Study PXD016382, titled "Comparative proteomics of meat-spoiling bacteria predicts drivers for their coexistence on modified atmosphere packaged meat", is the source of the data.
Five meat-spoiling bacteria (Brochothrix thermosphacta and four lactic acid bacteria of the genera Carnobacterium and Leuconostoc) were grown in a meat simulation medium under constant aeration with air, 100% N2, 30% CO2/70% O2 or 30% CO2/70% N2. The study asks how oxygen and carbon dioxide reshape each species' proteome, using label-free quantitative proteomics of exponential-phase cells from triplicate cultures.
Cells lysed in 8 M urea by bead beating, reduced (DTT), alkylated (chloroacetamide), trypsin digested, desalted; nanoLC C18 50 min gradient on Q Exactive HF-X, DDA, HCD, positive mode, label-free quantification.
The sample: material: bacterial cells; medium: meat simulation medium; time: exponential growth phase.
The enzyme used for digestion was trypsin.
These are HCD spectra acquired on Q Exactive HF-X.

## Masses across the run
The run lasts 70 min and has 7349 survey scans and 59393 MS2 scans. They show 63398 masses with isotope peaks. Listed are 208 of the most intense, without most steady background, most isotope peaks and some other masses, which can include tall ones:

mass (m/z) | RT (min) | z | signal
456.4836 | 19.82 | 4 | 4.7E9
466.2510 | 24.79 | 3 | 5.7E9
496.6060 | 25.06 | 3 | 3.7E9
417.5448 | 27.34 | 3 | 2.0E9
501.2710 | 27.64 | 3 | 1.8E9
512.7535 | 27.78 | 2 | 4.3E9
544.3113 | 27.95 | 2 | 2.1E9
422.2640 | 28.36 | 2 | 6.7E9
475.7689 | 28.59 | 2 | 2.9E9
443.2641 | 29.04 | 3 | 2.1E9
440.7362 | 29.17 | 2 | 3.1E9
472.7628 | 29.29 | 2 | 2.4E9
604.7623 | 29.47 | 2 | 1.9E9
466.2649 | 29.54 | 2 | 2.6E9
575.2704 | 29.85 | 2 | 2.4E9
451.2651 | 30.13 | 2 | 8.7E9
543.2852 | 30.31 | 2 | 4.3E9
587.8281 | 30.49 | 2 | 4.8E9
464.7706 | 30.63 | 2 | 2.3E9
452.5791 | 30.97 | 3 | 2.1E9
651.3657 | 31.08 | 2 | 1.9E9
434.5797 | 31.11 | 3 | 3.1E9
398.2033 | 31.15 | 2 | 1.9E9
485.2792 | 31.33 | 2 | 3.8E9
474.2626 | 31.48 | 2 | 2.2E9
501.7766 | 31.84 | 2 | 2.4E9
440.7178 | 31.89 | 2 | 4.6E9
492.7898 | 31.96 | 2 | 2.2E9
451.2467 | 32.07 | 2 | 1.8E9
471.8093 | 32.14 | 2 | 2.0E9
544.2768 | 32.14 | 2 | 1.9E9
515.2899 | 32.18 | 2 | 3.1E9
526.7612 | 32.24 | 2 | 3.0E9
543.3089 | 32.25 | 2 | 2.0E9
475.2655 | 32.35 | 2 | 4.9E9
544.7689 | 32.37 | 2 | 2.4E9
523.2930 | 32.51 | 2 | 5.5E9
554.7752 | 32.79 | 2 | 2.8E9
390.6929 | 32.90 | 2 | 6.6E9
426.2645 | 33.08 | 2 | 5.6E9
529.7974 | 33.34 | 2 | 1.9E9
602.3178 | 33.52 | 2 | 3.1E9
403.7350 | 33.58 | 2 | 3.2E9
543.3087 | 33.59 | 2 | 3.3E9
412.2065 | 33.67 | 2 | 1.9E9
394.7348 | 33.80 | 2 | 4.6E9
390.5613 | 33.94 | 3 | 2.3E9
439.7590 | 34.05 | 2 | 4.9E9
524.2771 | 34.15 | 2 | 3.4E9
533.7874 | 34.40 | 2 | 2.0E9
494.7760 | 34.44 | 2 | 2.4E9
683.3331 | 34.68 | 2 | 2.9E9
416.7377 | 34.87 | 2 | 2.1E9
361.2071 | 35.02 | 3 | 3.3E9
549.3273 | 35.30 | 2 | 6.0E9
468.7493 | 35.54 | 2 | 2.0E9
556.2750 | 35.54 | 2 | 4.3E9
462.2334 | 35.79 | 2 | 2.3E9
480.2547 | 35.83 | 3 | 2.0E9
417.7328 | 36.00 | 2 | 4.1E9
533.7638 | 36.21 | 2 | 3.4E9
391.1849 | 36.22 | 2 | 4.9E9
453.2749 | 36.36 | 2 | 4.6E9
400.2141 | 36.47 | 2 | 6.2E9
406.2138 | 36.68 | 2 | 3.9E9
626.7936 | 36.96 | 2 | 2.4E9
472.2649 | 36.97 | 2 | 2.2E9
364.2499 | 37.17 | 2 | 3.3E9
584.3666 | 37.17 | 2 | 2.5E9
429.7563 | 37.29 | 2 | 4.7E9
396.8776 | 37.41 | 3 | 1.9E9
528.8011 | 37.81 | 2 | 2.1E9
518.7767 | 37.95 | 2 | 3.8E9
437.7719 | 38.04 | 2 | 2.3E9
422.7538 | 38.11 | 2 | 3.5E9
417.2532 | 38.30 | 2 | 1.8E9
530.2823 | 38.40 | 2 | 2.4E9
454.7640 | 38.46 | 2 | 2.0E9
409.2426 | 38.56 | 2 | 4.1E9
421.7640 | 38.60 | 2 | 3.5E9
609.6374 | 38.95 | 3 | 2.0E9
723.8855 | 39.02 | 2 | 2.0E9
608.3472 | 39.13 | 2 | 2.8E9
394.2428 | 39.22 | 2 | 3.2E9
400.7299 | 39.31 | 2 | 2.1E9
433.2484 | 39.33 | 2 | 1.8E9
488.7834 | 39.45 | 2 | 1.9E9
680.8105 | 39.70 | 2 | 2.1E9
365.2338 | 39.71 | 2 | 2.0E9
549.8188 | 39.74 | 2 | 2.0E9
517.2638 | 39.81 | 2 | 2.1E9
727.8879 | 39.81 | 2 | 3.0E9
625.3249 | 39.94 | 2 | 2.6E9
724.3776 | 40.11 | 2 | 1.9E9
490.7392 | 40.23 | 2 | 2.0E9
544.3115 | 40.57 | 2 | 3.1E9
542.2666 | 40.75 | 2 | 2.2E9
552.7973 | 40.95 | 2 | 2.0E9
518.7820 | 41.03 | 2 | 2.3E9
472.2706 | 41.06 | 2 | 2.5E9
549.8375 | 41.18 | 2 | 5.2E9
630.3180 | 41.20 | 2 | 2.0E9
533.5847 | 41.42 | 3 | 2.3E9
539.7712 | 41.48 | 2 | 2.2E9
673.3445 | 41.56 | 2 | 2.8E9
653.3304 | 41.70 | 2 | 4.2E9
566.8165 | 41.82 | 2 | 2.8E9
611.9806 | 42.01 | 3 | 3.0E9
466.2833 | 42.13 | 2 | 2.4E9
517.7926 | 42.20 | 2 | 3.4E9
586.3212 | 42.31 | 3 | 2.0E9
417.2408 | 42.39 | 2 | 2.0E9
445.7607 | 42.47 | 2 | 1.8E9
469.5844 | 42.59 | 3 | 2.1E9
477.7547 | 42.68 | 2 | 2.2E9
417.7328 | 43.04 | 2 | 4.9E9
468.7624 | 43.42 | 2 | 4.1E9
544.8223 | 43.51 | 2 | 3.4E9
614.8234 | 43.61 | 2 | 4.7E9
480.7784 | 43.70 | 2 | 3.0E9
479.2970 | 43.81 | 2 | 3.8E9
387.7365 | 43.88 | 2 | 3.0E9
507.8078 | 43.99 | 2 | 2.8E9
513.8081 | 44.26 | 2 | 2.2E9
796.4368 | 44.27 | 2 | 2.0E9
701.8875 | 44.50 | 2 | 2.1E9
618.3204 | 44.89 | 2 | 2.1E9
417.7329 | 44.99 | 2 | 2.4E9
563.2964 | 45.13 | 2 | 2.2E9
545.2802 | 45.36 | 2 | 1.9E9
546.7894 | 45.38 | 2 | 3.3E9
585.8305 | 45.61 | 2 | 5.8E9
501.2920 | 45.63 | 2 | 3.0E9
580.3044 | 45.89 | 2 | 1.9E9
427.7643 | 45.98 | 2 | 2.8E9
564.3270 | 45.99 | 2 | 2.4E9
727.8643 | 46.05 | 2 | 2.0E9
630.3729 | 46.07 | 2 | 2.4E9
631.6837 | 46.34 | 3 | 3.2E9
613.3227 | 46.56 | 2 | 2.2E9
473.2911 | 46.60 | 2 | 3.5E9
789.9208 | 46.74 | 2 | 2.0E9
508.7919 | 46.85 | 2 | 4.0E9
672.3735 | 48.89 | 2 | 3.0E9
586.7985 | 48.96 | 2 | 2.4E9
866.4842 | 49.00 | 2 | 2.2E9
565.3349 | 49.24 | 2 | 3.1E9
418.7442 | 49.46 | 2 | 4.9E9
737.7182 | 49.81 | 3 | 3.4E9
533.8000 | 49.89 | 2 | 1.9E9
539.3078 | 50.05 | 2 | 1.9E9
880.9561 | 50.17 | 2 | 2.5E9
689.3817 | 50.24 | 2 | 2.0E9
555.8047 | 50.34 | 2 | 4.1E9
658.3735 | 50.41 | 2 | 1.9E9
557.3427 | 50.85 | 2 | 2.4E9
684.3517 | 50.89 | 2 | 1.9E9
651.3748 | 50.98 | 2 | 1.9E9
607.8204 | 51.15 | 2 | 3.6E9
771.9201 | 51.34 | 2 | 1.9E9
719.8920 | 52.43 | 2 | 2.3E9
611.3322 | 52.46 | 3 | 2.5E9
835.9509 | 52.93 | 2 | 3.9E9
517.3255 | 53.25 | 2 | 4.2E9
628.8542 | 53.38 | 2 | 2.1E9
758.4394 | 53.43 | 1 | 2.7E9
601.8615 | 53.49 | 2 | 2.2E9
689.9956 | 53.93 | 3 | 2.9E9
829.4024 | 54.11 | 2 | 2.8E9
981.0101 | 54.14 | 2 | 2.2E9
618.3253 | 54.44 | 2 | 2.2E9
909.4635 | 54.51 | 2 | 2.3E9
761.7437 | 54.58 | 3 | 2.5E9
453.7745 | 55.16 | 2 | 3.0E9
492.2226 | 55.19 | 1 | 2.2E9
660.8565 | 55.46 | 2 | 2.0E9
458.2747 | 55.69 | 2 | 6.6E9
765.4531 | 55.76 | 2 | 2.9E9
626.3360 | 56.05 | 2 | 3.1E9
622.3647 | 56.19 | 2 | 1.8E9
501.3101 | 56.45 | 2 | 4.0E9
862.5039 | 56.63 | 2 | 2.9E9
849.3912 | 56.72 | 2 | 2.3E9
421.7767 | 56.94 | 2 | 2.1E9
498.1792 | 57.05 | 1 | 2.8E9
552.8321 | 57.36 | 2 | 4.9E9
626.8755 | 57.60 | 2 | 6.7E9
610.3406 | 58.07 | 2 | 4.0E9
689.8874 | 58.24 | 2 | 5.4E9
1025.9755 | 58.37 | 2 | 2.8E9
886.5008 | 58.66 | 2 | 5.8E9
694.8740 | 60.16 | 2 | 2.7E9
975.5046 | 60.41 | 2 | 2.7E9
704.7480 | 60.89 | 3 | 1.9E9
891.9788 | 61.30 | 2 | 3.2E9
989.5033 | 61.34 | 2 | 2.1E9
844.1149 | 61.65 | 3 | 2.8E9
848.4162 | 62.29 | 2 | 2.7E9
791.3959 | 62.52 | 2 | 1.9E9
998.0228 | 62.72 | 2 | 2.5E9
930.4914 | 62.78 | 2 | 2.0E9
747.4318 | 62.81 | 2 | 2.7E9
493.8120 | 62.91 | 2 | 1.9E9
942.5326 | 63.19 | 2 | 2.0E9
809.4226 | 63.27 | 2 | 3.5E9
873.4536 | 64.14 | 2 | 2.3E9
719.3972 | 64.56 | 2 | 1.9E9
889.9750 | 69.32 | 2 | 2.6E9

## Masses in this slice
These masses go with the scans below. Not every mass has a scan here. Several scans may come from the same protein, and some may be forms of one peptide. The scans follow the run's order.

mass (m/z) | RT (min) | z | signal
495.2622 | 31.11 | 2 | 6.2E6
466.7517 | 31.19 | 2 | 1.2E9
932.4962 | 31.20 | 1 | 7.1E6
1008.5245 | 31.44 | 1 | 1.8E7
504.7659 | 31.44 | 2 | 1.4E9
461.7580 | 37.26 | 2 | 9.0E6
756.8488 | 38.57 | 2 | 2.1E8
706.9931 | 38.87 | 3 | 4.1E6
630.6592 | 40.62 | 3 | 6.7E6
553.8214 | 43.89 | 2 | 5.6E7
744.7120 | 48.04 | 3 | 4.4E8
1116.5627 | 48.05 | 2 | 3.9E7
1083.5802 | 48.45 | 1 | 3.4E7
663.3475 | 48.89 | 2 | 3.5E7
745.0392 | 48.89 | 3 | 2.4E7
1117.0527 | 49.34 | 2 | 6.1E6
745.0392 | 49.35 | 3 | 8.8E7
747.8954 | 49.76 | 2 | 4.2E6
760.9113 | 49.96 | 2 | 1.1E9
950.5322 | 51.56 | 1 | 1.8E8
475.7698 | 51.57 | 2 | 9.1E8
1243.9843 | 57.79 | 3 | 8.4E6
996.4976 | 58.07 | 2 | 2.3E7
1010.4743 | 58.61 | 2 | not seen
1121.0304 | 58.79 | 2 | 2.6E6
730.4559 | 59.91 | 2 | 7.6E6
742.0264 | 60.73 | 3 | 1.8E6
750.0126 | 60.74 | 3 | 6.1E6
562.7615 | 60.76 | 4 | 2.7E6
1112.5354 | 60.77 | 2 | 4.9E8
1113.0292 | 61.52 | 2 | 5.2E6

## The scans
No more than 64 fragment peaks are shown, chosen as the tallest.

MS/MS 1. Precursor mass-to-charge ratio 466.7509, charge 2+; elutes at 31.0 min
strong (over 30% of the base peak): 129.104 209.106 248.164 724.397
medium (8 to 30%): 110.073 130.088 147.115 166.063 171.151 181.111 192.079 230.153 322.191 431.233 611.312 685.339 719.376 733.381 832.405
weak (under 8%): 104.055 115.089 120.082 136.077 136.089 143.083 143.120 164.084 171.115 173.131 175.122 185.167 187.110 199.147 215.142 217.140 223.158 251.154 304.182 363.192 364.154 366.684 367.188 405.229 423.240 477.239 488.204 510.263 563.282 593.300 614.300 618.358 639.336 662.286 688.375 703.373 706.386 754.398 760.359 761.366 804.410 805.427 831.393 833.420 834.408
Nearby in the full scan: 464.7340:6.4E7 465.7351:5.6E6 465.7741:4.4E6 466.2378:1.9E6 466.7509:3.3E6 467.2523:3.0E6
Ions assigned: y1 +K = 147.115, y2 +T = 248.164, y3 +D = 363.192, y4 +F = 510.263, y5 +T = 611.312, y6 +I = 724.397, y7++ +H = 431.233, b2 +AH = 209.106, b3 +I = 322.191, b4 +T = 423.240, b6 +FD = 685.339, y1-H2O = 129.104, y1-NH3 = 130.088, y2-H2O = 230.153, y5-H2O = 593.300, y6-H2O = 706.386, b3-H2O = 304.182, b4-H2O = 405.229, a2 = 181.111, int(IT) = 215.142, int(HI-CO) = 223.158, int(HI) = 251.154, int(TFD) = 364.154, int(ITFD) = 477.239, Imm-H = 110.073, Imm-F = 120.082
Best hit: AHITFDTK (confidence 99%)
Protein: Glucose-6-phosphate isomerase (pgi, A0A9Q3XVR7)

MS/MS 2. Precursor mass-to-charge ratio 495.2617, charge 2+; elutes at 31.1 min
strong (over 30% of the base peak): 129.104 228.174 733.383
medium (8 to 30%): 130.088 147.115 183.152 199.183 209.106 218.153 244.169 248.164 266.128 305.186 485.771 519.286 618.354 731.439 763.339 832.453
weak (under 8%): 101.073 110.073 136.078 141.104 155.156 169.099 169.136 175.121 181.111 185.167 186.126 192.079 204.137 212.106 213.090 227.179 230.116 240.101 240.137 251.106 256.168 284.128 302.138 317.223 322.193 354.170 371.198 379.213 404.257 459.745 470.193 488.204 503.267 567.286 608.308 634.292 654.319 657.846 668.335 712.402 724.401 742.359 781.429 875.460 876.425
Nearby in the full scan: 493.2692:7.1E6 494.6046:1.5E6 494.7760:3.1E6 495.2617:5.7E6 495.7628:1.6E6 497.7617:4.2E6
Compared with scan 1, this peptide measures about 57.02 Da heavier. Recurring here: that scan's b2, b3, y1 and y2. Moved by the same mass, divided by the ion's charge: scan 1's b6 to 742.359, y4 to 567.286, y5 to 668.335, y7++ to 459.745.
Ions assigned: y1 +K = 147.115, y2 +T = 248.164, y4 +FD(+57.02) = 567.286, y5 +T = 668.335, y7++ +HI = 459.745, b2 +AH = 209.106, b3 +I = 322.193, b6 +TFD(+57.02) = 742.359, y1-H2O = 129.104, y1-NH3 = 130.088, a2 = 181.111, Imm-H = 110.073
Best hit: AHITFD(+57.02)TK (confidence 75%)
Protein: Glucose-6-phosphate isomerase (pgi, A0A9Q3XVR7), if the peptide is right

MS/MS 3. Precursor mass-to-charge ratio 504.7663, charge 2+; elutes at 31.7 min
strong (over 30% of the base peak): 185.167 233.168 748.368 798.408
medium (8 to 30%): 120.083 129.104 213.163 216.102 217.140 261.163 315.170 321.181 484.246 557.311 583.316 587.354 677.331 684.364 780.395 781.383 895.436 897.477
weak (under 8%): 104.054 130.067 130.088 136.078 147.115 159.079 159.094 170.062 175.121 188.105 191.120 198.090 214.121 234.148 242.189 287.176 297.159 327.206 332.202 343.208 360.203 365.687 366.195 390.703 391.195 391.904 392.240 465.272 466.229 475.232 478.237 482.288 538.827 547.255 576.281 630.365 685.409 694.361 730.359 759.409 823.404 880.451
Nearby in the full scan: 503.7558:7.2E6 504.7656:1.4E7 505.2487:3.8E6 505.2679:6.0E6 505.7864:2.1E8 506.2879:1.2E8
Ions assigned: y1 +R = 175.121, y3 +AN = 360.203, y4 +D = 475.232, y5 +T = 576.281, y6 +T = 677.331, y7 +A = 748.368, y8 +F = 895.436, b2 +IF = 261.163, b3 +A = 332.202, y7-H2O = 730.359, a2 = 233.168, Imm-F = 120.083
Best hit: IFATTDANR (confidence 99%)
Protein: Glucose-6-phosphate isomerase (pgi, A0A9Q3XVR7)

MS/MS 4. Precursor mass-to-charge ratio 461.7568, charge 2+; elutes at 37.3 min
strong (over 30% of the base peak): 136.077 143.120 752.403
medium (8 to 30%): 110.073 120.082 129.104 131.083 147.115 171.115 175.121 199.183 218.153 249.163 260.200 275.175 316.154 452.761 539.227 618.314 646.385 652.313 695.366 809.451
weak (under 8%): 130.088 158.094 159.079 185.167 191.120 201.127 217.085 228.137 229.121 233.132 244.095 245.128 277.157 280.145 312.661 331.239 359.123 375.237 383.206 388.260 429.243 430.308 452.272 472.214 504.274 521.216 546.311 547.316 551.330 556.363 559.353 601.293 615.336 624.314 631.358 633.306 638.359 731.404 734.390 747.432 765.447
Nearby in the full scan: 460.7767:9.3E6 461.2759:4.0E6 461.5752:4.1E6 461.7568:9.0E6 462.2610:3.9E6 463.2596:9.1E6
Ions assigned: y1 +K = 147.115, y2 +A = 218.153, y3 +G = 275.175, y4 +L = 388.260, y5 +Y = 551.330, y6 +S = 638.359, y8 +GG = 752.403, b2 +GI = 171.115, b3 +G = 228.137, y1-H2O = 129.104, y1-NH3 = 130.088, y2-NH3 = 201.127, y8-H2O = 734.390, a2 = 143.120, int(YL-CO) = 249.163, int(YL) = 277.157, Imm-Y = 136.077
Best hit: GIGGSYLGAK (confidence 99%)
Protein: Glucose-6-phosphate isomerase (pgi, A0A9Q3XVR7)

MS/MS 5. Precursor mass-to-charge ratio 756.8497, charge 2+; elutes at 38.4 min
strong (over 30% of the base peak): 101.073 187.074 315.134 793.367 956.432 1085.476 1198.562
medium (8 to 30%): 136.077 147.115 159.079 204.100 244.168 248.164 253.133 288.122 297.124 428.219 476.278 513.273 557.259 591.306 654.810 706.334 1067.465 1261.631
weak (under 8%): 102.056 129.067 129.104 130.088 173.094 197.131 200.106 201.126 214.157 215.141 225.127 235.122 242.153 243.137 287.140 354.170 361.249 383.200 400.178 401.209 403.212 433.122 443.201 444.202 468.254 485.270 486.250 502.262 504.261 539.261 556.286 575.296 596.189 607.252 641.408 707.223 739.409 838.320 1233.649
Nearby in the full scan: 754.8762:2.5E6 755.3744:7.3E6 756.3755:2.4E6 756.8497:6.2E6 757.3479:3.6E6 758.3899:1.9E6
Ions assigned: y1 +K = 147.115, y2 +T = 248.164, y3 +I = 361.249, y4 +D = 476.278, y5 +D = 591.306, y6 +D = 706.334, y7 +S = 793.367, y8 +Y = 956.432, y9 +E = 1085.476, y10 +I = 1198.562, b2 +DA = 187.074, b3 +Q = 315.134, b4 +I = 428.219, b5 +E = 557.259, y1-H2O = 129.104, y1-NH3 = 130.088, y9-H2O = 1067.465, y11-H2O++ = 654.810, b3-H2O = 297.124, a2 = 159.079, a3 = 287.140, int(IT-H2O) = 197.131, int(AQ) = 200.106, int(QI-CO) = 214.157, int(IT) = 215.141, int(IE-H2O) = 225.127, int(QI) = 242.153, int(IE) = 243.137, int(SDDD) = 433.122, Imm-Q = 101.073, Imm-E = 102.056, Imm-Y = 136.077
Best hit: DAQIEYSDDDITK (confidence 99%)
Protein: Glucose-6-phosphate isomerase (pgi, A0A9Q3XVR7)

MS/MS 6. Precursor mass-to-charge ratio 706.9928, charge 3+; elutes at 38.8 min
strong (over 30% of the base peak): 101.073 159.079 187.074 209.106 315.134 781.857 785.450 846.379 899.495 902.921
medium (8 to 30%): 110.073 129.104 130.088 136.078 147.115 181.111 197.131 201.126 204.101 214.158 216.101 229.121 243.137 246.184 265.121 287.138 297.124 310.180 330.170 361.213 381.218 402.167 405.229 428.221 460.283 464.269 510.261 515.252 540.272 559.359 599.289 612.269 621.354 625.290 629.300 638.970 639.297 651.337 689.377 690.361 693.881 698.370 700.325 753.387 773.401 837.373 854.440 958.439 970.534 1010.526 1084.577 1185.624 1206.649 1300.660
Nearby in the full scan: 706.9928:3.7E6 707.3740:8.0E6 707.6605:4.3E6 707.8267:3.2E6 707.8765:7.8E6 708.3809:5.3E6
Relative to scan 5, this peptide measures about 606.27 Da heavier. The peaks in common include that scan's b2, b3, b4 and y1. Moved by the same mass: that scan's y2 to 854.440 (y7 here).
Ions assigned: y1 +K = 147.115, y2 +Y = 310.180, y3 +A = 381.218, y4 +E = 510.261, y5 +N(+0.98) = 625.290, y6 +K = 753.387, y7 +T = 854.440, y10++ +DDI = 599.289, y12++ +SD = 700.325, y13++ +Y = 781.857, y14++ +E = 846.379, y15++ +I = 902.921, b2 +DA = 187.074, b3 +Q = 315.134, b4 +I = 428.221, y1-H2O = 129.104, y1-NH3 = 130.088, y14-H2O++ = 837.373, y16-NH3++ = 958.439, b3-H2O = 297.124, a2 = 159.079, a3 = 287.138, int(DIT) = 330.170, Imm-Q = 101.073, Imm-Y = 136.078
Best hit: DAQIEYSDDDITKN(+0.98)EAYK (confidence 99%)
Protein: Glucose-6-phosphate isomerase (pgi, A0A9Q3XVR7)

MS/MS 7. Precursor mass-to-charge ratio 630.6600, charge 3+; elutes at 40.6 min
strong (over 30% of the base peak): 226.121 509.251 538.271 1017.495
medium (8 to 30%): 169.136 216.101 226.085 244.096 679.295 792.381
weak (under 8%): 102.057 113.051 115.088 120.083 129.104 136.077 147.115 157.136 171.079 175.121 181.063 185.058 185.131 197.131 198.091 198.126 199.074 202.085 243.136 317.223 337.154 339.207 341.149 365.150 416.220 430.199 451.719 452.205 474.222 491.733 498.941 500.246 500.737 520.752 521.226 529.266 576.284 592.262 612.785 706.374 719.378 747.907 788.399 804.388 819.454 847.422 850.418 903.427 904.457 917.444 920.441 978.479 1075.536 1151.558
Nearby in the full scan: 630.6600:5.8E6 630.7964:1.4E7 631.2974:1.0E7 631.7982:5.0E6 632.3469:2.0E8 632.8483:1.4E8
Ions assigned: y1 +K = 147.115, y3 +GL = 317.223, y8 = 788.399, y9 +E = 917.444, y11 +PH = 1151.558, y11++ = 576.284, y16++ = 847.422, b2 +PV = 197.131, y1-H2O = 129.104, y5-NH3 = 529.266, a2 = 169.136, Imm-E = 102.057
Best hit: PVSNLDLPHEAGNNDGLK (confidence 80%)
Protein: Glucose-6-phosphate isomerase (pgi, A0A9Q3XVR7), if the peptide is right

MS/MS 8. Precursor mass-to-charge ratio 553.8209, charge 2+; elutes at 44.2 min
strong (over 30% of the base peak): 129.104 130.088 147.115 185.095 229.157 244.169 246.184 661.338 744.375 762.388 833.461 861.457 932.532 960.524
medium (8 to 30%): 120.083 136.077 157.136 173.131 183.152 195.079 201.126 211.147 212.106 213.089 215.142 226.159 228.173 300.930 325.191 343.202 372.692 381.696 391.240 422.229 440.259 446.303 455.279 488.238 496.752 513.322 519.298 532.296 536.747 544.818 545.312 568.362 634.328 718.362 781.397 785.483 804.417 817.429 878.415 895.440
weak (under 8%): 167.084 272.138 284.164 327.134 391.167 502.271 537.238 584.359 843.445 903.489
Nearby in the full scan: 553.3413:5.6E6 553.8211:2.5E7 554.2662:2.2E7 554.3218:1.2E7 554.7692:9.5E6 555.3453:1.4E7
Ions assigned: y1 +K = 147.115, y2 +V = 246.184, y4 +TV = 446.303, b2 +RD = 272.138, b4 +LF = 532.296, b5 +E = 661.338, b6 +T = 762.388, b6++ = 381.696, b7 +V = 861.457, b8 +V = 960.524, y1-H2O = 129.104, y1-NH3 = 130.088, y2-H2O = 228.173, y2-NH3 = 229.157, y4-NH3++ = 215.142, b6-H2O = 744.375, b6-H2O++ = 372.692, b7-H2O = 843.445, b7-H2O++ = 422.229, a7 = 833.461, a8 = 932.532, p-H2O++ = 544.818, p-NH3++ = 545.312, int(TV-CO) = 173.131, int(TV) = 201.126, Imm-F = 120.083
Best hit: RDLFETVVK (confidence 99%)
Protein: Glucose-6-phosphate isomerase (pgi, A0A9Q3XVR7)

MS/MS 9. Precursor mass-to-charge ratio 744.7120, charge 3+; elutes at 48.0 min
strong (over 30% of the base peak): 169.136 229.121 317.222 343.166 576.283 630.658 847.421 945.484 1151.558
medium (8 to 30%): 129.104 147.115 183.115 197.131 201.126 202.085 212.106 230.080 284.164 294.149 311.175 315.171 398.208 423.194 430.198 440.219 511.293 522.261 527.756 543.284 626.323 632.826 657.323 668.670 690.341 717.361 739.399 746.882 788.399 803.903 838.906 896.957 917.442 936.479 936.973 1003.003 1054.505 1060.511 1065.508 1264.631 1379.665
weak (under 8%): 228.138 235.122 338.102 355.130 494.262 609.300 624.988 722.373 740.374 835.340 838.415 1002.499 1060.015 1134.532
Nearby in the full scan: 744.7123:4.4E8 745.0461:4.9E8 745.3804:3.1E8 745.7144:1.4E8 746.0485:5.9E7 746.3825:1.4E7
Ions assigned: y1 +K = 147.115, y3 +GL = 317.222, y7 = 717.361, y8 +A = 788.399, y9 +E = 917.442, y10 +H = 1054.505, y10++ = 527.756, y11 +P = 1151.558, y11++ = 576.283, y12++ +L = 632.826, y13 +D = 1379.665, y13++ = 690.341, y14++ +L = 746.882, y15++ +N = 803.903, y16++ +S = 847.421, y17++ +V = 896.957, y18++ +P = 945.484, y18+++ = 630.658, y19++ +N = 1002.499, y19+++ = 668.670, y20++ +D = 1060.015, b2 +LD = 229.121, b3 +N = 343.166, b4 +P = 440.219, b6 +VS = 626.323, y1-H2O = 129.104, y11-NH3 = 1134.532, y16-H2O++ = 838.415, y16-NH3++ = 838.906, y18-H2O++ = 936.479, y18-NH3++ = 936.973, b4-NH3 = 423.194, b5-NH3 = 522.261, b6-NH3 = 609.300, a2 = 201.126, a3 = 315.171, int(PV-CO) = 169.136, int(PV) = 197.131, int(SN) = 202.085, int(NP) = 212.106, int(NL) = 228.138, int(DN) = 230.080, int(PH) = 235.122, int(PVS) = 284.164, int(NPV) = 311.175, int(NPVS) = 398.208, int(SNLD) = 430.198, int(PVSNL) = 511.293, y19++ 13C = 1003.003, y20++ 13C = 1060.511
Best hit: LDNPVSNLDLPHEAGNNDGLK (confidence 99%)
Protein: Glucose-6-phosphate isomerase (pgi, A0A9Q3XVR7)

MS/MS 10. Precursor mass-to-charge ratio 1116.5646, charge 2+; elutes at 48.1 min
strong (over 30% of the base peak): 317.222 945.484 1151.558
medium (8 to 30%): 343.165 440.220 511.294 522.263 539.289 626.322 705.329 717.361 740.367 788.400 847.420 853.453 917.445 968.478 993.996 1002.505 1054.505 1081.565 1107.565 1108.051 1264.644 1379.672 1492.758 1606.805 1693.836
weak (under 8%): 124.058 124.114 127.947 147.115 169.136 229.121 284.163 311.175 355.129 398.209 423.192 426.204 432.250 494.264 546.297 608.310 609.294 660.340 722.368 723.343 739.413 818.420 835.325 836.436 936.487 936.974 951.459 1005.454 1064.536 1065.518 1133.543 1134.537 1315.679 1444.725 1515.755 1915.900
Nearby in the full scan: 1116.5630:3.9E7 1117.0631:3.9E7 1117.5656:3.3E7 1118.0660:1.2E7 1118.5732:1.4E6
The same neutral mass as scan 9, at another charge and at about the same time. Recurring here: scan 9's y8, y9, y10, y11, y13, y16++, y18++ and y19++.
Ions assigned: y1 +K = 147.115, y3 +GL = 317.222, y4 +D = 432.250, y5 +N = 546.297, y6 +N = 660.340, y7 +G = 717.361, y8 +A = 788.400, y9 +E = 917.445, y10 +H = 1054.505, y11 +P = 1151.558, y12 +L = 1264.644, y13 +D = 1379.672, y14 +L = 1492.758, y15 +N = 1606.805, y16 +S = 1693.836, y16++ = 847.420, y18++ +PV = 945.484, y19++ +N = 1002.505, b2 +LD = 229.121, b3 +N = 343.165, b4 +P = 440.220, b5 +V = 539.289, b6 +S = 626.322, b7 +N = 740.367, b8 +L = 853.453, b9 +D = 968.478, b10 +L = 1081.565, b12 +PH = 1315.679, b13 +E = 1444.725, b14 +A = 1515.755, b18 = 1915.900, y11-H2O = 1133.543, y11-NH3 = 1134.537, y18-H2O++ = 936.487, y18-NH3++ = 936.974, y19-NH3++ = 993.996, b4-NH3 = 423.192, b5-NH3 = 522.263, b6-H2O = 608.310, b6-NH3 = 609.294, b7-NH3 = 723.343, b9-NH3 = 951.459, b10-NH3 = 1064.536, a5 = 511.294, p-H2O++ = 1107.565, p-NH3++ = 1108.051, int(PVS) = 284.163, int(NPV) = 311.175, int(NPVS) = 398.209, int(DNPV) = 426.204
Best hit: LDNPVSNLDLPHEAGNNDGLK (confidence 99%)
Protein: Glucose-6-phosphate isomerase (pgi, A0A9Q3XVR7)

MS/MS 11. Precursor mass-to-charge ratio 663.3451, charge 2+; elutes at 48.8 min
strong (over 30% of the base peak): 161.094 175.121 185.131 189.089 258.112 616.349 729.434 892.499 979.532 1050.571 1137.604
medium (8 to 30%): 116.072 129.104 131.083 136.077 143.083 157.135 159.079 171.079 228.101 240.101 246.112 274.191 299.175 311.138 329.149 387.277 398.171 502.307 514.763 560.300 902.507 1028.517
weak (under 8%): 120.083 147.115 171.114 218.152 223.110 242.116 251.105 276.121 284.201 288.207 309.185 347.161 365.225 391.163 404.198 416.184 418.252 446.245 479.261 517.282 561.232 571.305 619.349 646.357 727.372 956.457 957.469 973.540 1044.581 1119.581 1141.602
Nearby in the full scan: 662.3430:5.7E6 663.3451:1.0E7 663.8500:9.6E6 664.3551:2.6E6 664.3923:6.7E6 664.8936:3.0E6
Ions assigned: y1 +R = 175.121, y2 +V = 274.191, y3 +L = 387.277, y4 +D = 502.307, y5 +N = 616.349, y6 +L = 729.434, y6++ = 365.225, y7 +Y = 892.499, y8 +S = 979.532, y9 +A = 1050.571, y10 +S = 1137.604, b2 +ST = 189.089, b3 +S = 276.121, b4 +A = 347.161, y10-H2O++ = 560.300, b2-H2O = 171.079, b3-H2O = 258.112, b4-H2O = 329.149, b5-H2O = 416.184, a2 = 161.094, int(SA-CO) = 131.083, int(SA) = 159.079, int(SY-CO) = 223.110, int(SAS-H2O) = 228.101, int(SAS) = 246.112, int(SY) = 251.105, Imm-Y = 136.077
Best hit: STSASYLNDLVR (confidence 99%)
Protein: Glucose-6-phosphate isomerase (pgi, A0A9Q3XVR7)

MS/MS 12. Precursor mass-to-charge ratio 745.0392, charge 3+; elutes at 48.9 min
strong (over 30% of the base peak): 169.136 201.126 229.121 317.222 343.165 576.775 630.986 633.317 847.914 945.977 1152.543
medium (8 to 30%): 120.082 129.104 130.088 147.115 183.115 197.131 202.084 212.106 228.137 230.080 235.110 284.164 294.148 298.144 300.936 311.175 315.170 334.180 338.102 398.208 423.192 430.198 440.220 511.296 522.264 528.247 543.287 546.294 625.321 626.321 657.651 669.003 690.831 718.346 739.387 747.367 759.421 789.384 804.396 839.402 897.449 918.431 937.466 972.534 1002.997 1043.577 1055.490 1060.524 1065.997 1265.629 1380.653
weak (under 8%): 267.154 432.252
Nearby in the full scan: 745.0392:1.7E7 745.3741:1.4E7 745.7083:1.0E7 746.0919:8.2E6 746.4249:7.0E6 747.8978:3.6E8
Against scan 10, this peptide measures about 0.98 Da heavier. The peaks in common include scan 10's b2, b3, b4, b6, y1, y3, y4 and y5. Moved by the same mass: that scan's y7 to 718.346, y8 to 789.384, y9 to 918.431, y10 to 1055.490, y11 to 1152.543.
Ions assigned: y1 +K = 147.115, y3 +GL = 317.222, y4 +D = 432.252, y5 +N = 546.294, y7 +GN(+0.98) = 718.346, y8 +A = 789.384, y9 +E = 918.431, y10 +H = 1055.490, y10++ = 528.247, y11 +P = 1152.543, y11++ = 576.775, y12 +L = 1265.629, y12++ = 633.317, y13 +D = 1380.653, y13++ = 690.831, y15++ +NL = 804.396, y16++ +S = 847.914, y17++ +V = 897.449, y18++ +P = 945.977, y18+++ = 630.986, y19++ +N = 1002.997, y19+++ = 669.003, b2 +LD = 229.121, b3 +N = 343.165, b4 +P = 440.220, b6 +VS = 626.321, y1-H2O = 129.104, y1-NH3 = 130.088, y16-NH3++ = 839.402, y18-NH3++ = 937.466, b4-NH3 = 423.192, b5-NH3 = 522.264, a2 = 201.126, a3 = 315.170, int(PV-CO) = 169.136, int(PV) = 197.131, int(SN) = 202.084, int(NP) = 212.106, int(NL) = 228.137, int(DN) = 230.080, int(PVS) = 284.164, int(NPV) = 311.175, int(NPVS) = 398.208, int(SNLD) = 430.198, int(PVSNL) = 511.296
Best hit: LDNPVSNLDLPHEAGN(+0.98)NDGLK (confidence 90%); or LDNPVSNLDLPHEAGNN(+0.98)DGLK (confidence 5%)
Protein: Glucose-6-phosphate isomerase (pgi, A0A9Q3XVR7)

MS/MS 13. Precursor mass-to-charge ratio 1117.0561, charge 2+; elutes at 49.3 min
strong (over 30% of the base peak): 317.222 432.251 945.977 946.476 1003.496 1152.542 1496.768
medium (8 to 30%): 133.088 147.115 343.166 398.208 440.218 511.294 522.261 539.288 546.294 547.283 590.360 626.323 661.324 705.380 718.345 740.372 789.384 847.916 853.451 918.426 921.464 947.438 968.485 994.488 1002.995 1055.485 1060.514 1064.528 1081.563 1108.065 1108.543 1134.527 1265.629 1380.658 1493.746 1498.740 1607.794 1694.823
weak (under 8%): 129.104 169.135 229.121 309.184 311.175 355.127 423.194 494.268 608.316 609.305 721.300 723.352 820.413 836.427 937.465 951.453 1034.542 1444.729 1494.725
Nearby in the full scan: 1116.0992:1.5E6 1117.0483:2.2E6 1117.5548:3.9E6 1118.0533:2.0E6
The same neutral mass as scan 12, at another charge and at about the same time. The peaks in common include scan 12's y9, y10, y11, y12, y13, y16++, y18++ and y19++.
Ions assigned: y1 +K = 147.115, y3 +GL = 317.222, y4 +D = 432.251, y5 +N = 546.294, y6 +N(+0.98) = 661.324, y7 +G = 718.345, y8 +A = 789.384, y9 +E = 918.426, y10 +H = 1055.485, y11 +P = 1152.542, y12 +L = 1265.629, y13 +D = 1380.658, y14 +L = 1493.746, y15 +N = 1607.794, y16 +S = 1694.823, y16++ = 847.916, y18++ +PV = 945.977, y19++ +N = 1002.995, y20++ +D = 1060.514, b2 +LD = 229.121, b3 +N = 343.166, b4 +P = 440.218, b5 +V = 539.288, b6 +S = 626.323, b7 +N = 740.372, b8 +L = 853.451, b9 +D = 968.485, b10 +L = 1081.563, b13 +PHE = 1444.729, y1-H2O = 129.104, y11-H2O = 1134.527, y18-NH3++ = 937.465, y19-NH3++ = 994.488, b4-NH3 = 423.194, b5-NH3 = 522.261, b6-H2O = 608.316, b8-NH3 = 836.427, b9-NH3 = 951.453, b10-NH3 = 1064.528, b14-NH3 = 1498.740, a5 = 511.294, p-NH3++ = 1108.543, int(NPV) = 311.175, int(NPVS) = 398.208, y18++ 13C = 946.476, y19++ 13C = 1003.496
Best hit: LDNPVSNLDLPHEAGN(+0.98)NDGLK (confidence 65%); or LDNPVSNLDLPHEAGNN(+0.98)DGLK (confidence 35%)
Protein: Glucose-6-phosphate isomerase (pgi, A0A9Q3XVR7)

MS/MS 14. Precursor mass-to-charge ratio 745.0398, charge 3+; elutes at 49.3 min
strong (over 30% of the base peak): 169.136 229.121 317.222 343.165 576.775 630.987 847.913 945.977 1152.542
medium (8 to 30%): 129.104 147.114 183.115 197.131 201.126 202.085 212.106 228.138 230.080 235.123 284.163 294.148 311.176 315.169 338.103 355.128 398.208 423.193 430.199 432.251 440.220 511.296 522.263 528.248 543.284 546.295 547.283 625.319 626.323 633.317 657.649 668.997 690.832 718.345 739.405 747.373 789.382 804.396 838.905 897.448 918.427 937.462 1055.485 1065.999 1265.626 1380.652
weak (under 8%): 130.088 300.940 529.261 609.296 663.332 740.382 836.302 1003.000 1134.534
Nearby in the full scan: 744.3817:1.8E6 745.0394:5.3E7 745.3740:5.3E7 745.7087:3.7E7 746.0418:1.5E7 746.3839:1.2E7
The same precursor as scan 12 and at about the same time. Shared peaks include scan 12's y13++, y15++, y16++, y17++, y18++, y18+++, y19++ and y19+++.
Ions assigned: y1 +K = 147.114, y3 +GL = 317.222, y4 +D = 432.251, y5 +N = 546.295, y7 +GN(+0.98) = 718.345, y8 +A = 789.382, y9 +E = 918.427, y10 +H = 1055.485, y10++ = 528.248, y11 +P = 1152.542, y11++ = 576.775, y12 +L = 1265.626, y12++ = 633.317, y13 +D = 1380.652, y13++ = 690.832, y14++ +L = 747.373, y15++ +N = 804.396, y16++ +S = 847.913, y17++ +V = 897.448, y18++ +P = 945.977, y18+++ = 630.987, y19++ +N = 1003.000, y19+++ = 668.997, b2 +LD = 229.121, b3 +N = 343.165, b4 +P = 440.220, b6 +VS = 626.323, y1-H2O = 129.104, y1-NH3 = 130.088, y11-H2O = 1134.534, y16-H2O++ = 838.905, y18-NH3++ = 937.462, b4-NH3 = 423.193, b5-NH3 = 522.263, b6-NH3 = 609.296, a2 = 201.126, a3 = 315.169, int(PV-CO) = 169.136, int(PV) = 197.131, int(SN) = 202.085, int(NP) = 212.106, int(NL) = 228.138, int(DN) = 230.080, int(PH) = 235.123, int(PVS) = 284.163, int(NPV) = 311.176, int(NPVS) = 398.208, int(SNLD) = 430.199, int(PVSNL) = 511.296
Best hit: LDNPVSNLDLPHEAGN(+0.98)NDGLK (confidence 80%); or LDNPVSNLDLPHEAGNN(+0.98)DGLK (confidence 15%)
Protein: Glucose-6-phosphate isomerase (pgi, A0A9Q3XVR7)

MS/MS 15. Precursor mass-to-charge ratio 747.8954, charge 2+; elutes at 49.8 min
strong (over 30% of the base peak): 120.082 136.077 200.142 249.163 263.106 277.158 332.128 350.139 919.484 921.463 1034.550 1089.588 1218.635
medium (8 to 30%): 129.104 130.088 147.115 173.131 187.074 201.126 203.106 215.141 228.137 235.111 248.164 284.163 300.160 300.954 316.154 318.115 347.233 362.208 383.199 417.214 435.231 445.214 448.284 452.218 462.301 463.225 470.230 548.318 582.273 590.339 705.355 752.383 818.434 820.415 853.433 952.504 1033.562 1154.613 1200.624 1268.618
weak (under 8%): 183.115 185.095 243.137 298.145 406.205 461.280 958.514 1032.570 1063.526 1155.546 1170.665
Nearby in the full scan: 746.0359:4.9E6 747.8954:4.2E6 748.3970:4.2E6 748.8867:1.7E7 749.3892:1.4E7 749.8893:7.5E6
Ions assigned: y1 +K = 147.115, y2 +T = 248.164, y3 +N = 362.208, y4 +V = 461.280, y6 +DE = 705.355, y7 +I = 818.434, y8 +T = 919.484, y9 +I = 1032.570, y10 +G = 1089.588, y11 +E = 1218.635, b2 +YL = 277.158, b3 +E = 406.205, b4 +G = 463.225, y1-H2O = 129.104, y1-NH3 = 130.088, y11-H2O = 1200.624, b4-H2O = 445.214, a2 = 249.163, a4 = 435.231, int(LEG) = 300.160, Imm-Y = 136.077
Best hit: YLEGITIDEVNTK (confidence 99%)
Protein: Glucose-6-phosphate isomerase (pgi, A0A9Q3XVR7)

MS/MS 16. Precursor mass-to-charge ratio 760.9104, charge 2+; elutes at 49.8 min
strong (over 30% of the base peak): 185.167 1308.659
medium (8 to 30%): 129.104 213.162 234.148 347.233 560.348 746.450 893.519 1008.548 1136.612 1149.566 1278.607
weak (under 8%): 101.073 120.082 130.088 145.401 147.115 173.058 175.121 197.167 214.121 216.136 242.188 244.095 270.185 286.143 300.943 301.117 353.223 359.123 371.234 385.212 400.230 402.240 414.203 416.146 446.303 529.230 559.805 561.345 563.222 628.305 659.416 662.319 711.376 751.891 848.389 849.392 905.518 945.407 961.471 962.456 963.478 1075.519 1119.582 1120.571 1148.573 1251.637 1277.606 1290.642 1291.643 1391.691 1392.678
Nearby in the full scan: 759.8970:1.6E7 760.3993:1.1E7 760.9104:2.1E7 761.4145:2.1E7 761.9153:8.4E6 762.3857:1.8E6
Ions assigned: y1 +K = 147.115, y2 +S = 234.148, y3 +I = 347.233, y4 +V = 446.303, y5 +N = 560.348, y6 +V = 659.416, y7 +S = 746.450, y8 +F = 893.519, y9 +D = 1008.548, y10 +Q = 1136.612, y11 +D = 1251.637, y12 +G = 1308.659, y13++ +I = 711.376, b2 +VI = 213.162, b3 +G = 270.185, b4 +D = 385.212, b6 +QD = 628.305, b9 +FSV = 961.471, b10 +N = 1075.519, y1-H2O = 129.104, y1-NH3 = 130.088, y2-H2O = 216.136, y10-NH3 = 1119.582, y10-H2O++ = 559.805, y12-H2O = 1290.642, y12-NH3 = 1291.643, a2 = 185.167, a3 = 242.188, int(GD) = 173.058, int(VN) = 214.121, int(DQ) = 244.095, int(IGD) = 286.143, int(GDQ) = 301.117, int(DQD) = 359.123, int(IGDQ) = 414.203, int(GDQD) = 416.146, Imm-Q = 101.073, Imm-F = 120.082
Best hit: VIGDQDFSVNVISK (confidence 99%)
Protein: Glucose-6-phosphate isomerase (pgi, A0A9Q3XVR7)

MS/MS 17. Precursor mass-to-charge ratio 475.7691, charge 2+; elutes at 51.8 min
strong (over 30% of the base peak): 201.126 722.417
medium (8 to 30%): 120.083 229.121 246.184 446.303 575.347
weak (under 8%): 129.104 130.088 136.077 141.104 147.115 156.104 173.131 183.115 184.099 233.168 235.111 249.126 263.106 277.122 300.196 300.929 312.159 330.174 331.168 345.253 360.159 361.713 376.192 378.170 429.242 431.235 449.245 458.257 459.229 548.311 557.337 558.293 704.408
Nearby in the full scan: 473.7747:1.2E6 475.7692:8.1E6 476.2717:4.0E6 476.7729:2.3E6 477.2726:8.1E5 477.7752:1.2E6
Relative to scan 8, the neutral mass is about 156.10 Da lighter. The peaks in common include that scan's y1, y2 and y4. Moved by the same mass: scan 8's b4 to 376.192 (b3 here).
Ions assigned: y1 +K = 147.115, y2 +V = 246.184, y3 +V = 345.253, y4 +T = 446.303, y5 +E = 575.347, y6 +F = 722.417, y6++ = 361.713, b2 +DL = 229.121, b3 +F = 376.192, y1-H2O = 129.104, y1-NH3 = 130.088, y5-H2O = 557.337, y6-H2O = 704.408, a2 = 201.126, int(FE-CO) = 249.126, int(FE) = 277.122, int(TVV) = 300.196, int(FET-H2O) = 360.159, int(FET) = 378.170, int(ETVV) = 429.242, Imm-F = 120.083
Best hit: DLFETVVK (confidence 99%)
Protein: Glucose-6-phosphate isomerase (pgi, A0A9Q3XVR7)

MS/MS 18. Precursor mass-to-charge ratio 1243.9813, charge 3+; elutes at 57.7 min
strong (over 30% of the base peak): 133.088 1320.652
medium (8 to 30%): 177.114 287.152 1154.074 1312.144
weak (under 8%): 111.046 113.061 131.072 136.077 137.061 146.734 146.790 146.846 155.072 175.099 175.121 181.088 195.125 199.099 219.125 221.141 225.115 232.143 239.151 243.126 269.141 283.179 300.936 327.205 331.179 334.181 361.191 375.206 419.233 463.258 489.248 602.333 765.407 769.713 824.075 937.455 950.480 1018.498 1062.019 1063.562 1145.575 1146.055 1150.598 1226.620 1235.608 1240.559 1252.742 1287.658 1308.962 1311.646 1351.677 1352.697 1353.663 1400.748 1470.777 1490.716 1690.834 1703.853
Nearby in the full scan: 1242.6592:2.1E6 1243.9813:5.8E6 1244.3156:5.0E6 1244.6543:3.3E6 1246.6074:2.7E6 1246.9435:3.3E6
Ions assigned: b3 +GIY = 334.181, b9 = 937.455, b12 +STD = 1240.559, b13 +L = 1353.663, b14 +H = 1490.716, b16 +SL = 1690.834, b24++ = 1311.646, Imm-Y = 136.077, b24++ 13C = 1312.144
Best hit: GIYPSSANFSTDLHSLGQYIQEGRRDLFETVVK at M+2 (confidence 60%)
Protein: Glucose-6-phosphate isomerase (pgi, A0A9Q3XVR7), if the peptide is right

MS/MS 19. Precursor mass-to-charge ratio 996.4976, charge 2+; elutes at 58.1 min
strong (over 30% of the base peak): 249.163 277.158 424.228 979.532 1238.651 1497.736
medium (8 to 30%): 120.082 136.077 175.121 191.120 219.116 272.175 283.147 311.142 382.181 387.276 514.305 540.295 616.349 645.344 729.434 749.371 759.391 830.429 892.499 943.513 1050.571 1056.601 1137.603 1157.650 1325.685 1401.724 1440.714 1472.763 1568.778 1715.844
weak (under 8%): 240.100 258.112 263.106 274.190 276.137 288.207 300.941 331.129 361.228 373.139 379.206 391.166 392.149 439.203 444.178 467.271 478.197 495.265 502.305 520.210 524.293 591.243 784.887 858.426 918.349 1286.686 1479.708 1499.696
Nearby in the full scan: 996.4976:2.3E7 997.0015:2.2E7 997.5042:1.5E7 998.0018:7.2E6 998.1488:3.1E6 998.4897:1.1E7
Compared with scan 11, the neutral mass is about 666.31 Da heavier. Recurring here: scan 11's y3, y4, y5, y6, y7, y8, y9 and y10.
Ions assigned: y1 +R = 175.121, y2 +V = 274.190, y3 +L = 387.276, y4 +D = 502.305, y5 +N = 616.349, y6 +L = 729.434, y7 +Y = 892.499, y8 +S = 979.532, y9 +A = 1050.571, y10 +S = 1137.603, y11 +T = 1238.651, y12 +S = 1325.685, y13 +N(+0.98) = 1440.714, y14 +G = 1497.736, y14++ = 749.371, y15 +A = 1568.778, y15++ = 784.887, y16 +F = 1715.844, y16++ = 858.426, b2 +IY = 277.158, b3 +F = 424.228, b4 +A = 495.265, a2 = 249.163, a4 = 467.271, int(FA-CO) = 191.120, int(FA) = 219.116, int(FAG) = 276.137, int(YF-CO) = 283.147, int(YF) = 311.142, int(AGN(+0.98)S) = 331.129, int(YFA) = 382.181, int(FAGN(+0.98)) = 391.166, int(YFAG) = 439.203, Imm-F = 120.082, Imm-Y = 136.077
Best hit: IYFAGN(+0.98)STSASYLNDLVR (confidence 99%)
Protein: Glucose-6-phosphate isomerase (pgi, A0A9Q3XVR7)

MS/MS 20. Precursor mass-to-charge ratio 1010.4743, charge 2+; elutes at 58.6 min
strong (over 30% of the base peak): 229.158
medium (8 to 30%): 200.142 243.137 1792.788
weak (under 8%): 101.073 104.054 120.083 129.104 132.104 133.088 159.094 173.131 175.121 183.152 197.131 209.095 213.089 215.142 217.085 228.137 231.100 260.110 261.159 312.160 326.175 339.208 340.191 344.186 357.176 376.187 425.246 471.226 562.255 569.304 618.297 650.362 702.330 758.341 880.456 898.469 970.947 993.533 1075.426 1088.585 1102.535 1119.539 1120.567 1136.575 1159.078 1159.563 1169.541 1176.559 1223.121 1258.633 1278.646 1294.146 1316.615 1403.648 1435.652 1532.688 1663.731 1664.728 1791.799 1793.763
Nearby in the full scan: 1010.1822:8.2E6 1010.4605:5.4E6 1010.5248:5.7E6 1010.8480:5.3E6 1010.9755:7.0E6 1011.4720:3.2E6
Ions assigned: y1 +L = 132.104, y2 +P = 229.158, b2 +NI = 228.137, b4 +EN = 471.226, b5 +F = 618.297, b10 = 1169.541, b11 +F = 1316.615, b12 +S = 1403.648, b12++ = 702.330, b13 +E = 1532.688, b14 +M = 1663.731, b15 +Q = 1791.799, y3-H2O = 339.208, y3-NH3 = 340.191, b13-NH3++ = 758.341, a2 = 200.142, int(IE-CO) = 215.142, int(SE) = 217.085, int(IE) = 243.137, int(MQ) = 260.110, Imm-Q = 101.073, Imm-M = 104.054, Imm-F = 120.083, b14 13C = 1664.728, b15 13C = 1792.788
Best hit: NIENFVADHEFSEMQPL (confidence 99%)
Protein: Glucose-6-phosphate isomerase (pgi, A0A9Q3XVR7)

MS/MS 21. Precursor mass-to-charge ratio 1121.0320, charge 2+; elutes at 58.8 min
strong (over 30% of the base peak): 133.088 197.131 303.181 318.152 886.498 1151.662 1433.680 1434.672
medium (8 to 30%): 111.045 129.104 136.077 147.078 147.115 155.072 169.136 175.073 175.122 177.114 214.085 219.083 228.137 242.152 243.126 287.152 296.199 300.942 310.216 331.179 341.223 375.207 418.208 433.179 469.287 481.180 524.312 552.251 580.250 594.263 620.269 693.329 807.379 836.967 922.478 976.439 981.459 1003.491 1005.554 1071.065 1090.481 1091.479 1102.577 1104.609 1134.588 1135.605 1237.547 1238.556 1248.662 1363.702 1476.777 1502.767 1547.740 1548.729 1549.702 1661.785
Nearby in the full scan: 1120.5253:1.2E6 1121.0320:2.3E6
Ions assigned: y1 +R = 175.122, y2 +Q = 303.181, y3 +D = 418.208, y5 +SD = 620.269, y8 +NEL = 976.439, y9 +N = 1090.481, y10 +F = 1237.547, y12 +PV = 1433.680, y13 +N = 1547.740, b2 +M(+15.99)A = 219.083, b3 +V = 318.152, b4 +D = 433.179, b5 +F = 580.250, b6 +L = 693.329, b7 +N = 807.379, b9 +PV = 1003.491, a5 = 552.251, int(FLN) = 375.207, y9 13C = 1091.479, y10 13C = 1238.556, y12 13C = 1434.672
Best hit: M(+15.99)AVDFLNPVFNNELSDDQR at M+1 (confidence 80%); or M(+15.99)AVDFLNPVFN(+0.98)NELSDDQR (confidence 15%)
Protein: Glucose-6-phosphate isomerase (pgi, A0A9Q3XVR7)

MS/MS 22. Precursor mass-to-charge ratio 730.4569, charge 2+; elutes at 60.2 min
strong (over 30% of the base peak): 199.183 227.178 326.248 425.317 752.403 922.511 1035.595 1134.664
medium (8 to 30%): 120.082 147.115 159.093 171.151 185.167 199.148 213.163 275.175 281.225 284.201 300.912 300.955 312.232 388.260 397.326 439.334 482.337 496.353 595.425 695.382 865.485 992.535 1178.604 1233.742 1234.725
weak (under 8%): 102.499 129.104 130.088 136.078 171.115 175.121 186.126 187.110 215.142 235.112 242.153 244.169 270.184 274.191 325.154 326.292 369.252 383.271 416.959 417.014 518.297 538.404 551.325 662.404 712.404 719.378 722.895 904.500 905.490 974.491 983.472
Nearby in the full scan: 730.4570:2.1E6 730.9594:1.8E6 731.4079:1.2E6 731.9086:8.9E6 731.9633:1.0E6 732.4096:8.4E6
Compared with scan 4, this peptide measures about 537.40 Da heavier. Shared peaks include scan 4's y1, y3, y4, y5 and y8.
Ions assigned: y1 +K = 147.115, y3 +GA = 275.175, y4 +L = 388.260, y5 +Y = 551.325, y7 +GS = 695.382, y8 +G = 752.403, y9 +I = 865.485, y10 +G = 922.511, y11 +I = 1035.595, y11++ = 518.297, y12 +V = 1134.664, y13 +V = 1233.742, b2 +IL = 227.178, b3 +V = 326.248, b4 +V = 425.317, b5 +I = 538.404, b6 +G = 595.425, y1-H2O = 129.104, y1-NH3 = 130.088, y10-H2O = 904.500, y10-NH3 = 905.490, a2 = 199.183, int(VV-CO) = 171.151, int(LV-CO) = 185.167, int(VV) = 199.148, int(LV) = 213.163, int(LGA) = 242.153, int(VIG) = 270.184, int(LVV) = 312.232, int(VVIG) = 369.252, int(VIGI) = 383.271, Imm-Y = 136.078
Best hit: ILVVIGIGGSYLGAK (confidence 99%)
Protein: Glucose-6-phosphate isomerase (pgi, A0A9Q3XVR7)
Apparently also in the isolation window: GLLWSNEIFLNR [z=2] - b2 = 171.115, y1 = 175.121, b3 = 284.201, y5 = 662.404, y8 = 992.535, y9 = 1178.604

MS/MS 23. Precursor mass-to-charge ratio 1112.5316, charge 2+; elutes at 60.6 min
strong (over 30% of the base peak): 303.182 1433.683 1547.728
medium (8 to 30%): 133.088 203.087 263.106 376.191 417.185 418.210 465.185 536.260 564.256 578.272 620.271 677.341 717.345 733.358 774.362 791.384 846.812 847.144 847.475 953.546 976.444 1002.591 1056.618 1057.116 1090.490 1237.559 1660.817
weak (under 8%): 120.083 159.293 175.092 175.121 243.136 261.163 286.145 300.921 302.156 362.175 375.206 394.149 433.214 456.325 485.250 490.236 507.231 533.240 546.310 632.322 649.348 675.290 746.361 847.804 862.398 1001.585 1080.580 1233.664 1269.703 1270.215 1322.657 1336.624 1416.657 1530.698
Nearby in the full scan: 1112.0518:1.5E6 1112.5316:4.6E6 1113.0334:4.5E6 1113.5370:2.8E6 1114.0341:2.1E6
Ions assigned: y1 +R = 175.121, y2 +Q = 303.182, y3 +D = 418.210, y4 +D = 533.240, y5 +S = 620.271, y6 +L = 733.358, y7 +E = 862.398, y8 +N = 976.444, y9 +N = 1090.490, y10 +F = 1237.559, y11 +V = 1336.624, y12 +P = 1433.683, y12++ = 717.345, y13 +N = 1547.728, y13++ = 774.362, y14 +L = 1660.817, b2 +MA = 203.087, b3 +V = 302.156, b4 +D = 417.185, b5 +F = 564.256, b6 +L = 677.341, b7 +N = 791.384, y12-NH3 = 1416.657, y13-NH3 = 1530.698, a2 = 175.092, a5 = 536.260, a6 = 649.348, int(EL) = 243.136, int(FL) = 261.163, int(DF) = 263.106, int(AVD) = 286.145, int(VDF) = 362.175, int(FLN) = 375.206, int(DFL) = 376.191, int(AVDF) = 433.214, int(DFLN) = 490.236, Imm-F = 120.083
Best hit: MAVDFLNPVFNNELSDDQR (confidence 99%)
Protein: Glucose-6-phosphate isomerase (pgi, A0A9Q3XVR7)

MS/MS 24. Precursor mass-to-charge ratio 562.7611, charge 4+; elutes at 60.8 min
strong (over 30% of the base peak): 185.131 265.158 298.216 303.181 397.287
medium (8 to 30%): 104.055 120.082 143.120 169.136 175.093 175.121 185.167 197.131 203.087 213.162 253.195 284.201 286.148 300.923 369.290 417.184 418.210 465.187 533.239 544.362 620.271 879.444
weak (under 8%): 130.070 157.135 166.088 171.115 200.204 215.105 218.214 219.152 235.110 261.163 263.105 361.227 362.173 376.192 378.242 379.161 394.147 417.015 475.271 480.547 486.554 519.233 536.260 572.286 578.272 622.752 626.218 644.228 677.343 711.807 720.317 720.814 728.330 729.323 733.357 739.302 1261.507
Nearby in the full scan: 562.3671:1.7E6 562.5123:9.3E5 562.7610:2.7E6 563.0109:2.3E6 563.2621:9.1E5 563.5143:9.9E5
Relative to scan 23, this peptide measures about 23.97 Da heavier. The peaks in common include scan 23's b2, b4, b6, y1, y2 and y3. Shifted by that mass, divided by the ion's charge: scan 23's y5 to 644.228, y10 to 1261.507, y12++ to 729.323.
Ions assigned: y1 +R = 175.121, y2 +Q = 303.181, y3 +D = 418.210, y5 +SD(+23.96) = 644.228, y6++ +L = 379.161, y10 = 1261.507, y12++ +PV = 729.323, b2 +MA = 203.087, b4 +VD = 417.184, b6 +FL = 677.343, y5-H2O = 626.218, y6-H2O = 739.302, y10-NH3++ = 622.752, y12-H2O++ = 720.317, y12-NH3++ = 720.814, a2 = 175.093, int(VDF) = 362.173, int(DFL) = 376.192, int(PVFNN) = 572.286, Imm-M = 104.055, Imm-F = 120.082
Best hit: MAVDFLNPVFNNELSDDQR, carrying an aluminium ion in place of three protons (+23.958 Da) at an undetermined site (confidence 90%)
Protein: Glucose-6-phosphate isomerase (pgi, A0A9Q3XVR7)

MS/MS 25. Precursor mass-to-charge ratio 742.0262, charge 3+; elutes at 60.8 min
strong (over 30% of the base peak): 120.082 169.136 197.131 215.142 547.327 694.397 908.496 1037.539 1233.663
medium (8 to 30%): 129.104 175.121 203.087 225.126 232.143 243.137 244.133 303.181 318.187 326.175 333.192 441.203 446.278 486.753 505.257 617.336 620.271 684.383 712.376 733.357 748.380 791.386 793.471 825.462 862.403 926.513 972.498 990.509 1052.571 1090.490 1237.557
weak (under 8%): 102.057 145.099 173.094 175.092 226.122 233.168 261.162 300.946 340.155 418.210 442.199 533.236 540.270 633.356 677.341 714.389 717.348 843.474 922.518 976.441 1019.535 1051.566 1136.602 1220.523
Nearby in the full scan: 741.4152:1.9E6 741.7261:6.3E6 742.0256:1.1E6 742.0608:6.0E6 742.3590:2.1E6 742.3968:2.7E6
Same neutral mass as scan 23, at another charge and at about the same time. Recurring here: scan 23's y4, y5, y6, y7, y8, y9, y10 and y12++.
Ions assigned: y1 +R = 175.121, y2 +Q = 303.181, y3 +D = 418.210, y4 +D = 533.236, y5 +S = 620.271, y6 +L = 733.357, y7 +E = 862.403, y8 +N = 976.441, y9 +N = 1090.490, y10 +F = 1237.557, y12++ +PV = 717.348, b2 +MA = 203.087, b6 = 677.341, b7 +N = 791.386, y10-NH3 = 1220.523, a2 = 175.092, Imm-E = 102.057, Imm-F = 120.082
Best hit: MAVDFLNPVFNNELSDDQR (confidence 99%)
Protein: Glucose-6-phosphate isomerase (pgi, A0A9Q3XVR7)

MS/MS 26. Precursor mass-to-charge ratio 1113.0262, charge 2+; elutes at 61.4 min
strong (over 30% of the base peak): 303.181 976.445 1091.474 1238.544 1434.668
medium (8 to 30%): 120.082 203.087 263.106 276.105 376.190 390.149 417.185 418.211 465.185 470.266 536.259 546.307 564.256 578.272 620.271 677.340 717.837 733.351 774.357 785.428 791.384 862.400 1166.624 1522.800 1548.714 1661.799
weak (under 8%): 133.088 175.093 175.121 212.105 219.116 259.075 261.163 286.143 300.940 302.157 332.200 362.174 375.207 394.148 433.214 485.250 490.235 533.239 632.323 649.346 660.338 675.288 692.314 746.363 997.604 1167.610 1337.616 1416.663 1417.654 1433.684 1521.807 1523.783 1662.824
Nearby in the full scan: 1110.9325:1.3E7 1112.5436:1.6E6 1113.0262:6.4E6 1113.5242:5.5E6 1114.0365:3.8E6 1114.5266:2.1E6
Compared with scan 25, the neutral mass is about 0.98 Da heavier. The peaks in common include that scan's y1, y2, y3, y4, y5, y6, y7 and y8. Moved by the same mass, divided by the ion's charge: that scan's y9 to 1091.474, y10 to 1238.544, y12++ to 717.837.
Ions assigned: y1 +R = 175.121, y2 +Q = 303.181, y3 +D = 418.211, y4 +D = 533.239, y5 +S = 620.271, y6 +L = 733.351, y7 +E = 862.400, y8 +N = 976.445, y9 +N(+0.98) = 1091.474, y10 +F = 1238.544, y11 +V = 1337.616, y12 +P = 1434.668, y12++ = 717.837, y13 +N = 1548.714, y14 +L = 1661.799, b2 +MA = 203.087, b3 +V = 302.157, b4 +D = 417.185, b5 +F = 564.256, b6 +L = 677.340, b7 +N = 791.384, y12-H2O = 1416.663, b7-NH3 = 774.357, a2 = 175.093, a5 = 536.259, a6 = 649.346, int(NP) = 212.105, int(FL) = 261.163, int(DF) = 263.106, int(AVD) = 286.143, int(VDF) = 362.174, int(FLN) = 375.207, int(DFL) = 376.190, int(AVDF) = 433.214, int(DFLN) = 490.235, Imm-F = 120.082, y12-H2O 13C = 1417.654
Best hit: MAVDFLNPVFN(+0.98)NELSDDQR (confidence 98%)
Protein: Glucose-6-phosphate isomerase (pgi, A0A9Q3XVR7)

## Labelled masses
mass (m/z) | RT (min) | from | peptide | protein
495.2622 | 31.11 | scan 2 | AHITFD(+57.02)TK (uncertain) | pgi, if the peptide is right
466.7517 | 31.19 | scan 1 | AHITFDTK | pgi
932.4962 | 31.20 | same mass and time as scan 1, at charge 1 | AHITFDTK | pgi
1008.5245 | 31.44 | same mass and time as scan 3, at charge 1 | IFATTDANR | pgi
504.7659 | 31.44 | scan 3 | IFATTDANR | pgi
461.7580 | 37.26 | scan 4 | GIGGSYLGAK | pgi
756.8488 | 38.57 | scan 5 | DAQIEYSDDDITK | pgi
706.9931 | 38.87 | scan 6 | DAQIEYSDDDITKN(+0.98)EAYK | pgi
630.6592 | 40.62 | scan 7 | PVSNLDLPHEAGNNDGLK (uncertain) | pgi, if the peptide is right
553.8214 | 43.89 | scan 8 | RDLFETVVK | pgi
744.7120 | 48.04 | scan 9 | LDNPVSNLDLPHEAGNNDGLK | pgi
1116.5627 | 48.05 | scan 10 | LDNPVSNLDLPHEAGNNDGLK | pgi
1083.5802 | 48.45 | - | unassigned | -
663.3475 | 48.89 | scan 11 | STSASYLNDLVR | pgi
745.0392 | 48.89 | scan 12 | LDNPVSNLDLPHEAGN(+0.98)NDGLK (site uncertain) | pgi
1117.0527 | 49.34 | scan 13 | LDNPVSNLDLPHEAGN(+0.98)NDGLK (site uncertain) | pgi
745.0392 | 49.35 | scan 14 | LDNPVSNLDLPHEAGN(+0.98)NDGLK (site uncertain) | pgi
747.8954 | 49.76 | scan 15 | YLEGITIDEVNTK | pgi
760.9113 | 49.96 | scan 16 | VIGDQDFSVNVISK | pgi
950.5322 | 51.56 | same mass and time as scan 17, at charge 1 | DLFETVVK | pgi
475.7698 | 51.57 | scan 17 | DLFETVVK | pgi
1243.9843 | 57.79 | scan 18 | GIYPSSANFSTDLHSLGQYIQEGRRDLFETVVK at M+2 (uncertain) | pgi, if the peptide is right
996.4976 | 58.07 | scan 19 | IYFAGN(+0.98)STSASYLNDLVR | pgi
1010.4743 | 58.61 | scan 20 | NIENFVADHEFSEMQPL | pgi
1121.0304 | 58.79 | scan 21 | M(+15.99)AVDFLNPVFNNELSDDQR at M+1 (uncertain) | pgi
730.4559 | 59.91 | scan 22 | ILVVIGIGGSYLGAK | pgi
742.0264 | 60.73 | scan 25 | MAVDFLNPVFNNELSDDQR | pgi
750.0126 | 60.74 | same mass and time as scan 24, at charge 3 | MAVDFLNPVFNNELSDDQR, carrying an aluminium ion in place of three protons (+23.958 Da) at an undetermined site | pgi
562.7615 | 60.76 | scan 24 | MAVDFLNPVFNNELSDDQR, carrying an aluminium ion in place of three protons (+23.958 Da) at an undetermined site | pgi
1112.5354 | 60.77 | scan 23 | MAVDFLNPVFNNELSDDQR | pgi
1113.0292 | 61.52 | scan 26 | MAVDFLNPVFN(+0.98)NELSDDQR | pgi

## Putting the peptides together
- Scans 1, 3, 4, 5, 6, 8, 9, 10, 11, 12, 13, 14, 15, 16, 17, 19, 20, 21, 22, 23, 24, 25 and 26: 15 peptides of Glucose-6-phosphate isomerase (pgi, A0A9Q3XVR7). These scans cover residues 2-26, 75-108, 113-144, 175-183, 235-252 and 322-364 of its 450 residues. Scans 2, 7 and 18 may belong here too.